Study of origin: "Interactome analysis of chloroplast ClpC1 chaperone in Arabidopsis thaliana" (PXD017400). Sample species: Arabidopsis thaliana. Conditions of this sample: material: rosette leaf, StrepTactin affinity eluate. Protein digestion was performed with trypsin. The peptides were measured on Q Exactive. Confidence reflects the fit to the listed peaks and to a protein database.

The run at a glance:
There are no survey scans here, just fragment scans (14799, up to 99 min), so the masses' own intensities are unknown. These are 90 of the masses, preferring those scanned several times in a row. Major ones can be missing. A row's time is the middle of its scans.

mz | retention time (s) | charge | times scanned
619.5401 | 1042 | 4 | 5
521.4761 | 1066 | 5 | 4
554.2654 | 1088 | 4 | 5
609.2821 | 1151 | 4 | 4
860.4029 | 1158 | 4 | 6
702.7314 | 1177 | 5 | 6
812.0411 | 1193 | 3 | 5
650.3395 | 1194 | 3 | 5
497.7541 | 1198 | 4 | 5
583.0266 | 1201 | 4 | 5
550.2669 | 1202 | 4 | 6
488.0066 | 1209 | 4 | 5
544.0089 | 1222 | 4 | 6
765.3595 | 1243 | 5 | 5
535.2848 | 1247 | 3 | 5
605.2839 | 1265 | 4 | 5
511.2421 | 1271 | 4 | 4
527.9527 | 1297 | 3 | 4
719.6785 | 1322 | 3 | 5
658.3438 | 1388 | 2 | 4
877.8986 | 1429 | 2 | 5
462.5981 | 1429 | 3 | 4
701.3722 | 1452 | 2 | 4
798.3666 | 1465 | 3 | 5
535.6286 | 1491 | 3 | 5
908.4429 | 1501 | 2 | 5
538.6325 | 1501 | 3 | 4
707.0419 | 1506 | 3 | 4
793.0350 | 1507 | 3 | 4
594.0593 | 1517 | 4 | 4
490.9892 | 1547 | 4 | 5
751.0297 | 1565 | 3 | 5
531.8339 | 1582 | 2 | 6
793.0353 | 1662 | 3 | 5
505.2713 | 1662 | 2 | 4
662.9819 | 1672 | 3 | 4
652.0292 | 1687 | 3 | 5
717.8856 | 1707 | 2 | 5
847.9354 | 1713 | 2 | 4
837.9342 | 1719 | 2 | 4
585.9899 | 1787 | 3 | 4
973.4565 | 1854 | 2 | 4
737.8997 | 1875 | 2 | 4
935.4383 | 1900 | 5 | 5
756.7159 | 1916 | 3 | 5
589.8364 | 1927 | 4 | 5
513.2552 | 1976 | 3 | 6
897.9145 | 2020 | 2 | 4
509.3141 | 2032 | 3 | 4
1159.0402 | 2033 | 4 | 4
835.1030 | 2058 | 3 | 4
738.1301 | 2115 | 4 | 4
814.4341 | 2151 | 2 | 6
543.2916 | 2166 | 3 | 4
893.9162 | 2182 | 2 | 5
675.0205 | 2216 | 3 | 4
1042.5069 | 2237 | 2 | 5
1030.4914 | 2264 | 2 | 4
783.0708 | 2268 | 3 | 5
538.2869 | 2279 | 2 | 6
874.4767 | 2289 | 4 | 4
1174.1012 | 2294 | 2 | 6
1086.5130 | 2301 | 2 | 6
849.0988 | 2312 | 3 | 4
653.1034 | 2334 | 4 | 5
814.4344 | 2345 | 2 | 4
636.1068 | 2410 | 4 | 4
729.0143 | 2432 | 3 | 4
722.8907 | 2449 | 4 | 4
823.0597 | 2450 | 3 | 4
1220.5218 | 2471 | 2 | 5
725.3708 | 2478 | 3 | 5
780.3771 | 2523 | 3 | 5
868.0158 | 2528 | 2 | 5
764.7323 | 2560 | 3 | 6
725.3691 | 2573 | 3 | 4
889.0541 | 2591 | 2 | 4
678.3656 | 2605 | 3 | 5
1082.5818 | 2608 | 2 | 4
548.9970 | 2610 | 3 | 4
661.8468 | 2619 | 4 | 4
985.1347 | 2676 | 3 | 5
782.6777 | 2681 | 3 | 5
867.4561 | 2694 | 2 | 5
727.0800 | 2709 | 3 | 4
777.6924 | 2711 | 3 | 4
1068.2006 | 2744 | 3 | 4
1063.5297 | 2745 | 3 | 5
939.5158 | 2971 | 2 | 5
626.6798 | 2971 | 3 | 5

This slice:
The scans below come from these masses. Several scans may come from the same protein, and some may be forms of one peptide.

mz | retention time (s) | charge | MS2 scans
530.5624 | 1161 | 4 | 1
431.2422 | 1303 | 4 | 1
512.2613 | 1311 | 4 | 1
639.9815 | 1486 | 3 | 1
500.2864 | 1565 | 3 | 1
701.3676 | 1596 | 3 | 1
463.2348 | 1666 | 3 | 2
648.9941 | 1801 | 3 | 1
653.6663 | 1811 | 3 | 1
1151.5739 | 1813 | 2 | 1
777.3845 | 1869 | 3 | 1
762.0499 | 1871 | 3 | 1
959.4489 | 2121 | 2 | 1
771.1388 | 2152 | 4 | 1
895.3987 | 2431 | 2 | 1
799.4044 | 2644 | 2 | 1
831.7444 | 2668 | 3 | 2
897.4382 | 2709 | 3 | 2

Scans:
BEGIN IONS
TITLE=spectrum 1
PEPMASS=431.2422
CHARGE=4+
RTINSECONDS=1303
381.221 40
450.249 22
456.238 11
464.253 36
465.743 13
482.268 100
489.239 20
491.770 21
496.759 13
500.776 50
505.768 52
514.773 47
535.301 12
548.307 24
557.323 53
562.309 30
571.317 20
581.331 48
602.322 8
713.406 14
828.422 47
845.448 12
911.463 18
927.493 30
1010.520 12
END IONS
Matched peaks: 381.221 is b3-18; 464.253 is b8^2+; 482.268 is y4; 505.768 is b9-18^2+; 514.773 is b9^2+; 562.309 is b10-18^2+; 571.317 is b10^2+; 581.331 is y5; 713.406 is b6; 828.422 is b7; 927.493 is b8; 1010.520 is b9-18
First choice: IEREGKDVTIVTFSK, highly likely, 90%
Source protein: Pyruvate dehydrogenase E1 component subunit beta-1, mitochondrial (PDH2, Q38799)

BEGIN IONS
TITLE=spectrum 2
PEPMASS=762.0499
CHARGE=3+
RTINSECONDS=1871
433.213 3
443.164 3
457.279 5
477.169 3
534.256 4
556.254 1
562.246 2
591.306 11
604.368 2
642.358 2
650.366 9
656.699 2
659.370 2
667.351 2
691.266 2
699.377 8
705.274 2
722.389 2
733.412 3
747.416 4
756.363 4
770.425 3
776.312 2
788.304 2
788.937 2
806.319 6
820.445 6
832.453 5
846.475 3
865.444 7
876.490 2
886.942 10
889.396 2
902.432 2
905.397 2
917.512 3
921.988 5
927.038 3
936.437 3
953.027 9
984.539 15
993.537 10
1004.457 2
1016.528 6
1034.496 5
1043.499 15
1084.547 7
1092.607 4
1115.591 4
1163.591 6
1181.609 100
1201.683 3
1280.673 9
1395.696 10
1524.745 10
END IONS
Matched peaks: 591.306 is y10^2+; 604.368 is y5; 733.412 is y6; 756.363 is p-17^3+; 820.445 is y7; 936.437 is y16^2+; 1004.457 is b9; 1034.496 is y18-18^2+; 1043.499 is y18^2+; 1084.547 is y9; 1163.591 is y10-18; 1181.609 is y10; 1280.673 is y11; 1395.696 is y12; 1524.745 is y13
First choice: VVTID(-h2o)SYEDVPTYSEESLKK, more likely than not, 65%; or VVTIDS(-h2o)YEDVPTYSEESLKK, less likely, 15%; or something else, less likely, 20%
The site of the modification is ambiguous.
Source protein: Cysteine proteinase RD21A (RD21A, P43297), if the peptide is right

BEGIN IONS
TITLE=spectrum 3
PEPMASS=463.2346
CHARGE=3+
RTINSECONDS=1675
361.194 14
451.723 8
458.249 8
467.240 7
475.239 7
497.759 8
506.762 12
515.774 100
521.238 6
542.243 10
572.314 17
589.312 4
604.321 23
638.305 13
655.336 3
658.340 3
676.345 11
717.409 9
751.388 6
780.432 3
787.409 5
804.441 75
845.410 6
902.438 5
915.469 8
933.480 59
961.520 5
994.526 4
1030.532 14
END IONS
Matched peaks: 467.240 is y7^2+; 506.762 is y8-18^2+; 515.774 is y8^2+; 542.243 is internal PESID; 572.314 is y9^2+; 604.321 is y4; 717.409 is y5; 787.409 is y6-17; 804.441 is y6; 915.469 is y7-18; 933.480 is y7; 1030.532 is y8
First choice: DELPESIDWRK, almost certain, 99%
Source protein: Cysteine proteinase RD21A (RD21A, P43297)

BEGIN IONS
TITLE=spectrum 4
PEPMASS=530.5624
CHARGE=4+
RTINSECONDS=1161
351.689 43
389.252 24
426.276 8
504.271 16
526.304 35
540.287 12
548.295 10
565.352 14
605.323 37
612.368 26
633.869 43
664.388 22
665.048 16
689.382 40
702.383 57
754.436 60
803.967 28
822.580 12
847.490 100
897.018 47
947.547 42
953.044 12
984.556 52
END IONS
Matched peaks: 351.689 is y6^2+; 389.252 is y3; 426.276 is b4; 504.271 is y4; 526.304 is p-17^4+; 605.323 is y5; 612.368 is b6; 633.869 is y12^2+; 664.388 is y19^3+; 689.382 is y13-17^2+; 702.383 is y6; 754.436 is y14^2+; 803.967 is y15^2+; 847.490 is y16^2+; 897.018 is y17^2+; 947.547 is y18^2+; 984.556 is y9
First choice: KPTVSVIQGPKPGKPTDLTR, almost certain, 99%
Source protein: Clathrin light chain 2 (CLC2, O04209)

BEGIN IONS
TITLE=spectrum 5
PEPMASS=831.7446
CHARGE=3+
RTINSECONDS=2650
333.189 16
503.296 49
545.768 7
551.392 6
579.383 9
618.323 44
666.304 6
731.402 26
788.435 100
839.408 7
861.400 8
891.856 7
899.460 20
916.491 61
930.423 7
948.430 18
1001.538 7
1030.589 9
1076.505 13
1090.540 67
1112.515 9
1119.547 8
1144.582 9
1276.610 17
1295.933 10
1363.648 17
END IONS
Matched peaks: 333.189 is y3; 503.296 is y5; 545.768 is y10^2+; 551.392 is a6; 579.383 is b6; 618.323 is y6; 731.402 is y7; 788.435 is y8; 899.460 is y9-17; 916.491 is y9; 1001.538 is b10; 1090.540 is y10; 1112.515 is y20^2+; 1276.610 is y11; 1363.648 is y12
First choice: GLVPLVGSYDESWC(pam)QGLDGLASR, highly likely, 90%
Source protein: Fructose-bisphosphate aldolase 1, chloroplastic (FBA1, Q9SJU4)

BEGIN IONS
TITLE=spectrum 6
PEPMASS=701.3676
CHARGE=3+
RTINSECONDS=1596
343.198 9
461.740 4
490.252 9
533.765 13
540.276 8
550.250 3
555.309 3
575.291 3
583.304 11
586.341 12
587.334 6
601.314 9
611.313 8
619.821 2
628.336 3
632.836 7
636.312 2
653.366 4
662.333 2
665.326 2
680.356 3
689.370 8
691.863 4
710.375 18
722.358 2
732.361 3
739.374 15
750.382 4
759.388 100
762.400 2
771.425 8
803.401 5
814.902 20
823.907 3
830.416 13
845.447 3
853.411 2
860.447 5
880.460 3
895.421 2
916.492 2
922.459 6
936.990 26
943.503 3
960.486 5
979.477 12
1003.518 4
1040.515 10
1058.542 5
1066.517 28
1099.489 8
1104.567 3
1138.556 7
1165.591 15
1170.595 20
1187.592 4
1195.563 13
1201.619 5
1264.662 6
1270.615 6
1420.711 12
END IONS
Matched peaks: 343.198 is b3; 662.333 is y14^2+; 680.356 is y6; 750.382 is y16-18^2+; 759.388 is y16^2+; 762.400 is b7-17; 814.902 is y17-18^2+; 823.907 is y17^2+; 880.460 is y18^2+; 936.990 is y19^2+; 1138.556 is y12; 1195.563 is y13; 1420.711 is y15
First choice: TQLLEPPKGASGGGEGFEVTK, highly likely, 90%
Source protein: Developmentally-regulated G-protein 1 (DRG1, Q9LQK0)

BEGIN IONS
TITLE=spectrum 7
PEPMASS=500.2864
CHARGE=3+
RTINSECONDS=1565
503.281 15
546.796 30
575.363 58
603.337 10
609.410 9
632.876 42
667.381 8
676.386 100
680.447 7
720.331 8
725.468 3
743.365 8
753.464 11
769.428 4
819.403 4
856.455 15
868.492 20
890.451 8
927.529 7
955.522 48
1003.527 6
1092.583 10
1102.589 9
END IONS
Matched peaks: 575.363 is y10^2+; 609.410 is y5; 632.876 is y11^2+; 667.381 is y12-18^2+; 676.386 is y12^2+; 680.447 is y6; 720.331 is b6; 819.403 is b7; 890.451 is b8; 1003.527 is b9; 1102.589 is b10
First choice: FSDVRDVALVHIK, almost certain, 99%
Source protein: NAD-dependent epimerase/dehydratase domain-containing protein (At1g09490, A0A178WBP0)

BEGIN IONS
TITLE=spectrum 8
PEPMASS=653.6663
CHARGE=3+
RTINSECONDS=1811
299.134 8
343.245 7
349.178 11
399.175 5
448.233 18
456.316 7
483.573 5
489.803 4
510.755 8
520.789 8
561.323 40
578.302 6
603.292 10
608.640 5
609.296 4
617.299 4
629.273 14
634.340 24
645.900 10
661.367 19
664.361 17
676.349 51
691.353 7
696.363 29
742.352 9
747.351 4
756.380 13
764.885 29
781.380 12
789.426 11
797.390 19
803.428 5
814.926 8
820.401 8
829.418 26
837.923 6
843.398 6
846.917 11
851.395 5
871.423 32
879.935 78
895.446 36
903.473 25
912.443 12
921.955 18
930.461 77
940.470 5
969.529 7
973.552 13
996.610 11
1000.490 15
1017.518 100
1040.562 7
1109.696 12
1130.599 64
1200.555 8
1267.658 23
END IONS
Matched peaks: 448.233 is y3; 561.323 is y4; 634.340 is y10^2+; 676.349 is y5; 691.353 is y11^2+; 756.380 is b13^2+; 764.885 is y12^2+; 789.426 is y6; 797.390 is b14-17^2+; 820.401 is y13-18^2+; 829.418 is y13^2+; 871.423 is y14-17^2+; 879.935 is y14^2+; 903.473 is y7; 921.955 is y15-17^2+; 930.461 is y15^2+; 1000.490 is y8-17; 1017.518 is y8; 1130.599 is y9; 1267.658 is y10
First choice: VTTEFNHINNLDLVC(cam)R(me), highly likely, 90%
Source protein: Phytochrome-associated serine/threonine-protein phosphatase 1 (FYPP1, Q9SX52)

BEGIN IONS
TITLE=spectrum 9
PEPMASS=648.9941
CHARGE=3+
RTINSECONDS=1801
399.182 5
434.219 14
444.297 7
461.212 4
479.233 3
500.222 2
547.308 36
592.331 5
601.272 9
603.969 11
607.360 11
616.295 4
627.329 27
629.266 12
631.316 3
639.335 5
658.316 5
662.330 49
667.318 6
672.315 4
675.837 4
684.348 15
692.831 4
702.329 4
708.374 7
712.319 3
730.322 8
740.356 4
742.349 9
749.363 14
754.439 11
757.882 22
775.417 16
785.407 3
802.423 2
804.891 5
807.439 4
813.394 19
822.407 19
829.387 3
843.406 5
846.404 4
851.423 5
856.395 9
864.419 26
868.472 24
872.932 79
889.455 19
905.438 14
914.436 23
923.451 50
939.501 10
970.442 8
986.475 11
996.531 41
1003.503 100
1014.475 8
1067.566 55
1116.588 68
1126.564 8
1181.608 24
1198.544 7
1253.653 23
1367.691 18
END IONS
Compared with scan 8, the neutral mass is about 14.02 Da lighter. Shifted by that mass: scan 8's y3 to 434.219, y4 to 547.308, y5 to 662.330, y6 to 775.417, y7 to 889.455.
Matched peaks: 399.182 is internal FNH; 434.219 is y3; 547.308 is y4; 627.329 is y10^2+; 662.330 is y5; 675.837 is y11-17^2+; 684.348 is y11^2+; 749.363 is y12-17^2+; 757.882 is y12^2+; 775.417 is y6; 813.394 is y13-18^2+; 822.407 is y13^2+; 829.387 is b7; 864.419 is y14-17^2+; 872.932 is y14^2+; 889.455 is y7; 914.436 is y15-18^2+; 923.451 is y15^2+; 986.475 is y8-17; 1003.503 is y8; 1116.588 is y9; 1253.653 is y10; 1367.691 is y11
First choice: VTTEFNHINNLDLVC(cam)R, almost certain, 99%
Source protein: Phytochrome-associated serine/threonine-protein phosphatase 1 (FYPP1, Q9SX52)

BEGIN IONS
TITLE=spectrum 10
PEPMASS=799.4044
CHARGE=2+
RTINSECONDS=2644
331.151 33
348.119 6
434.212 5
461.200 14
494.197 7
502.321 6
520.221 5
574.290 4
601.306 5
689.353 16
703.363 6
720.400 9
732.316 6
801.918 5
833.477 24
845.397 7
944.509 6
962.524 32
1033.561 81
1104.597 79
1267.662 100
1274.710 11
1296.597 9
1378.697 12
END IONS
Matched peaks: 434.212 is y3; 494.197 is b4; 574.290 is b11-17^2+; 1033.561 is y9; 1104.597 is y10
First choice: MTNFASKNKAAQMR, about even, 60%; or something else, about even, 40%
Source protein: Protein transport Sec1a (SEC1A, Q9C5P7), if the peptide is right

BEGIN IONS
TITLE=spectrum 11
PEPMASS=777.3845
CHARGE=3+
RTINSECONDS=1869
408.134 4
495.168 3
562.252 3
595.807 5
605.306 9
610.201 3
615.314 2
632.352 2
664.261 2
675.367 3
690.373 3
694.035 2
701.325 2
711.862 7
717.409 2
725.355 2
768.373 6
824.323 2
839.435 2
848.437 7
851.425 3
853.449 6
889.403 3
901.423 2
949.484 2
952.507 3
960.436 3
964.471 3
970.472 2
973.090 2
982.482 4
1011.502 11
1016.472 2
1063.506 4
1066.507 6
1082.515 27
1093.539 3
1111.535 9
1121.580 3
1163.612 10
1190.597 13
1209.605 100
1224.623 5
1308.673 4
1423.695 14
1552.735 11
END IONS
Matched peaks: 605.306 is y10^2+; 848.437 is y7; 1011.502 is y8; 1066.507 is y18^2+; 1209.605 is y10; 1308.673 is y11; 1423.695 is y12; 1552.735 is y13
First choice: VVTIDSYEDVPTYSEES(fo)LKK, less likely, 30%; or VVTIDSYEDVPTYS(fo)EESLKK, less likely, 5%; or something else, more likely than not, 65%
The site of the modification is ambiguous.
Source protein: Cysteine proteinase RD21A (RD21A, P43297), if the peptide is right

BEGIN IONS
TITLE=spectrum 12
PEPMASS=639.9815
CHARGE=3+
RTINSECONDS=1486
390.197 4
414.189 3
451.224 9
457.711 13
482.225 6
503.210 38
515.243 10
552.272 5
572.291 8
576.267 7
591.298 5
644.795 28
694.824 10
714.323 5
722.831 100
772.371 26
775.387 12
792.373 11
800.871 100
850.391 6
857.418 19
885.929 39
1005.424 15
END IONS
Matched peaks: 390.197 is y6^2+; 451.224 is y3; 576.267 is y9^2+; 644.795 is y10^2+; 714.323 is y12-17^2+; 722.831 is y12^2+; 772.371 is y13^2+; 792.373 is y14-17^2+; 800.871 is y14^2+; 857.418 is y15^2+; 885.929 is y16^2+
First choice: FGLGVGVHNEEGRDEFR, almost certain, 99%
Source protein: Nitrilase 2 (NIT2, P32962)

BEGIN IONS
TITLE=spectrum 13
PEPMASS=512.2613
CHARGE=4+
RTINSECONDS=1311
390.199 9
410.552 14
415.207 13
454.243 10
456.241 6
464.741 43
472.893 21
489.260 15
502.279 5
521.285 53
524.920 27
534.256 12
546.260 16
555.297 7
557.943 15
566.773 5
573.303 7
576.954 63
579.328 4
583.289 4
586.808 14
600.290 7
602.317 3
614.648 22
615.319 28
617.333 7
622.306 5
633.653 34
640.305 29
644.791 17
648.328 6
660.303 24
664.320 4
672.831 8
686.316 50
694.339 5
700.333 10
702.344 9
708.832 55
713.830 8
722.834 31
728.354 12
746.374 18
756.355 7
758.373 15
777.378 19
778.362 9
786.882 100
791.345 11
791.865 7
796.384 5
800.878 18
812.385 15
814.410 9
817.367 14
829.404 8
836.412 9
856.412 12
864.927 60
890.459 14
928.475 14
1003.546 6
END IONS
Against scan 12, the neutral mass is about 128.09 Da heavier. Shifted by that mass, divided by the ion's charge: that scan's y3 to 579.328 (y4 here), y6^2+ to 454.243 (y7^2+ here), y9^2+ to 640.305 (y10^2+ here), y10^2+ to 708.832 (y11^2+ here), y12^2+ to 786.882 (y13^2+ here).
Matched peaks: 454.243 is y7^2+; 472.893 is y11^3+; 524.920 is y13^3+; 557.943 is y14^3+; 576.954 is y15^3+; 579.328 is y4; 583.289 is y9^2+; 614.648 is y16^3+; 633.653 is y17^3+; 640.305 is y10^2+; 694.339 is y5; 700.333 is y11-17^2+; 708.832 is y11^2+; 758.373 is y12^2+; 778.362 is y13-17^2+; 786.882 is y13^2+; 836.412 is y14^2+; 856.412 is y15-17^2+; 864.927 is y15^2+; 890.459 is y7-17
First choice: FGLGVGVHNEEGRDEFRK, almost certain, 99%
Source protein: Nitrilase 2 (NIT2, P32962)

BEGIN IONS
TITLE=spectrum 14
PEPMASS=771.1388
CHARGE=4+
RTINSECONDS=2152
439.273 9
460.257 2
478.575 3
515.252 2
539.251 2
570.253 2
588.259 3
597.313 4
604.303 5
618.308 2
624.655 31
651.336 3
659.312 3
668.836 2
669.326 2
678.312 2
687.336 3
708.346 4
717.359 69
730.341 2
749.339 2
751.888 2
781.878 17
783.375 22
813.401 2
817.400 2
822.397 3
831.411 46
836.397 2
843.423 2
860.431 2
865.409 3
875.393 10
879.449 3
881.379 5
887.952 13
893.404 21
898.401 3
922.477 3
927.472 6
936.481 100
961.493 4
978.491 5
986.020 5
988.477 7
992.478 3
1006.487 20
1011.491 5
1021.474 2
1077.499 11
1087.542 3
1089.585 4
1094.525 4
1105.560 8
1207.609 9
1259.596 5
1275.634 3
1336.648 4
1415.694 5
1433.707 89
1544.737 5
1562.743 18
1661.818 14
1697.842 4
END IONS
Matched peaks: nothing assigned
First choice: no confident match

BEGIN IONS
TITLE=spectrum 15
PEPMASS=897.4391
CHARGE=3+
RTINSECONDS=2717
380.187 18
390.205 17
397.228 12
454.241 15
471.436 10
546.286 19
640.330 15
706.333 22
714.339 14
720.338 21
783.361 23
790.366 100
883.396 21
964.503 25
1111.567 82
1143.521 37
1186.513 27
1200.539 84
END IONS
Matched peaks: 390.205 is y4; 397.228 is b3; 454.241 is b4; 640.330 is b5; 720.338 is y7; 790.366 is y15^2+; 883.396 is y8; 964.503 is b9; 1111.567 is b10; 1143.521 is y10; 1200.539 is y11
First choice: WPLGWPLGGFPGPQGPYYC(cam)AVGADK, highly likely, 90%
Source protein: Glutamine synthetase cytosolic isozyme 1-5 (GLN1-5, Q8GXW5)

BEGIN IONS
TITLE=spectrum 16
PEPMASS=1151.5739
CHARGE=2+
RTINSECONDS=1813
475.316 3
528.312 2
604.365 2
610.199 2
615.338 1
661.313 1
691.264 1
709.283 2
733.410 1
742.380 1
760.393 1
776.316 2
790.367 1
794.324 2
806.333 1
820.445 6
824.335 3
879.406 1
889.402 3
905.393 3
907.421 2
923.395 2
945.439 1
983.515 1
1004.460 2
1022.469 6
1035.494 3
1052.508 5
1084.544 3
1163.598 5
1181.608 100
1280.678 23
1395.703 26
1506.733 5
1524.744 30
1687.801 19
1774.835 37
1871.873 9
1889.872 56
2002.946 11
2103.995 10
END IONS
Matched peaks: 475.316 is y4; 528.312 is b5; 604.365 is y5; 615.338 is b6; 733.410 is y6; 760.393 is b7-18; 820.445 is y7; 879.406 is y15-17^2+; 945.439 is y16^2+; 983.515 is y8; 1004.460 is b9-18; 1022.469 is b9; 1052.508 is y18^2+; 1084.544 is y9; 1163.598 is y10-18; 1181.608 is y10; 1280.678 is y11; 1395.703 is y12; 1506.733 is y13-18; 1524.744 is y13; 1687.801 is y14; 1774.835 is y15; 1871.873 is y16-18; 1889.872 is y16; 2002.946 is y17; 2103.995 is y18
First choice: VVTIDSYEDVPTYSEESLKK, almost certain, 99%
Source protein: Cysteine proteinase RD21A (RD21A, P43297)

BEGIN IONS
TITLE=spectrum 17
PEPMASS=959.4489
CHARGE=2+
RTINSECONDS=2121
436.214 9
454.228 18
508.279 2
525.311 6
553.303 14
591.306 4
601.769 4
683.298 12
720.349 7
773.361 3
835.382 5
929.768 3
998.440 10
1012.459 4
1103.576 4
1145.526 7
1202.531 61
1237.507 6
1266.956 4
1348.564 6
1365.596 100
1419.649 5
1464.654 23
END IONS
Matched peaks: 436.214 is b4-18; 454.228 is b4; 553.303 is b5; 591.306 is y4; 601.769 is y9^2+; 683.298 is y10^2+; 720.349 is y5; 835.382 is y6; 998.440 is y7; 1145.526 is y8; 1202.531 is y9; 1348.564 is y10-17; 1365.596 is y10; 1464.654 is y11
First choice: (pyro)-QLTQVYGFYDEC(cam)QRK, almost certain, 99%
Source protein: Phytochrome-associated serine/threonine-protein phosphatase 1 (FYPP1, Q9SX52) (or a close relative)

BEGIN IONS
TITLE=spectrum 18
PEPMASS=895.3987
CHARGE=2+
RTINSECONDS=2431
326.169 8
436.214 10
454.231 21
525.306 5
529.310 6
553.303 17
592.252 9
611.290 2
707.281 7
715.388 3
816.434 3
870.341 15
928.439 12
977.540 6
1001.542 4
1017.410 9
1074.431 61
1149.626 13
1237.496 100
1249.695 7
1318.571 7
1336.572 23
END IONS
Relative to scan 17, the neutral mass is about 128.10 Da lighter. The peaks in common include scan 17's b4 and b5. Moved by the same mass: scan 17's y5 to 592.252 (y4 here), y6 to 707.281 (y5 here), y7 to 870.341 (y6 here), y8 to 1017.410 (y7 here), y9 to 1074.431 (y8 here).
Matched peaks: 326.169 is b3; 436.214 is b4-18; 454.231 is b4; 525.306 is a5; 553.303 is b5; 592.252 is y4; 707.281 is y5; 870.341 is y6; 1017.410 is y7; 1074.431 is y8; 1237.496 is y9; 1318.571 is y10-18; 1336.572 is y10
First choice: (pyro)-QLTQVYGFYDEC(cam)QR, almost certain, 99%
Source protein: Phytochrome-associated serine/threonine-protein phosphatase 1 (FYPP1, Q9SX52) (or a close relative)

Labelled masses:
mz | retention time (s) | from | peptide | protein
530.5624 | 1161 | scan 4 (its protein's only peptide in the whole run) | KPTVSVIQGPKPGKPTDLTR | CLC2 (rests on one peptide)
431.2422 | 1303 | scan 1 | IEREGKDVTIVTFSK | PDH2
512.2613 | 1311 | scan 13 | FGLGVGVHNEEGRDEFRK | NIT2
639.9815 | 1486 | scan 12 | FGLGVGVHNEEGRDEFR | NIT2
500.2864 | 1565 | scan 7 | FSDVRDVALVHIK | NAD-dependent epimerase/dehydratase domain-containing protein (A0A178WBP0)
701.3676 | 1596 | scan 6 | TQLLEPPKGASGGGEGFEVTK | DRG1
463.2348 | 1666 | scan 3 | DELPESIDWRK | RD21A
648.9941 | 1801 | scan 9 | VTTEFNHINNLDLVC(cam)R | FYPP1
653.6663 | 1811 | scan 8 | VTTEFNHINNLDLVC(cam)R(me) | FYPP1
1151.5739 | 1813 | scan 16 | VVTIDSYEDVPTYSEESLKK | RD21A
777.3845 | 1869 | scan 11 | VVTIDSYEDVPTYSEES(fo)LKK (only a guess) | RD21A, if the peptide is right
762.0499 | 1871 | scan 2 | VVTID(-h2o)SYEDVPTYSEESLKK (uncertain) | RD21A, if the peptide is right
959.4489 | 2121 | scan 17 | (pyro)-QLTQVYGFYDEC(cam)QRK | FYPP1 (or a close relative)
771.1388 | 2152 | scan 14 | no label | -
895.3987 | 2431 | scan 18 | (pyro)-QLTQVYGFYDEC(cam)QR | FYPP1 (or a close relative)
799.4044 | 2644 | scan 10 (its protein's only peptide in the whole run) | MTNFASKNKAAQMR (uncertain) | SEC1A, if the peptide is right (rests on one peptide)
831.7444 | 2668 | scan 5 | GLVPLVGSYDESWC(pam)QGLDGLASR | FBA1
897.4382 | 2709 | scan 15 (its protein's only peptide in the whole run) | WPLGWPLGGFPGPQGPYYC(cam)AVGADK | GLN1-5 (rests on one peptide)

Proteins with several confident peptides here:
- Scans 3 and 16: 2 peptides of Cysteine proteinase RD21A (RD21A, P43297). These scans cover residues 135-145 and 242-261 of its 462 residues. Scans 2 and 11 may belong here too.
- Scans 8, 9, 17 and 18: 3 peptides of Phytochrome-associated serine/threonine-protein phosphatase 1 (FYPP1, Q9SX52). These scans cover residues 115-129 and 217-232 of its 303 residues. 2 of the peptides could also come from a close relative.
- Scans 12 and 13: 2 peptides of Nitrilase 2 (NIT2, P32962). These scans cover residues 70-87 of its 339 residues.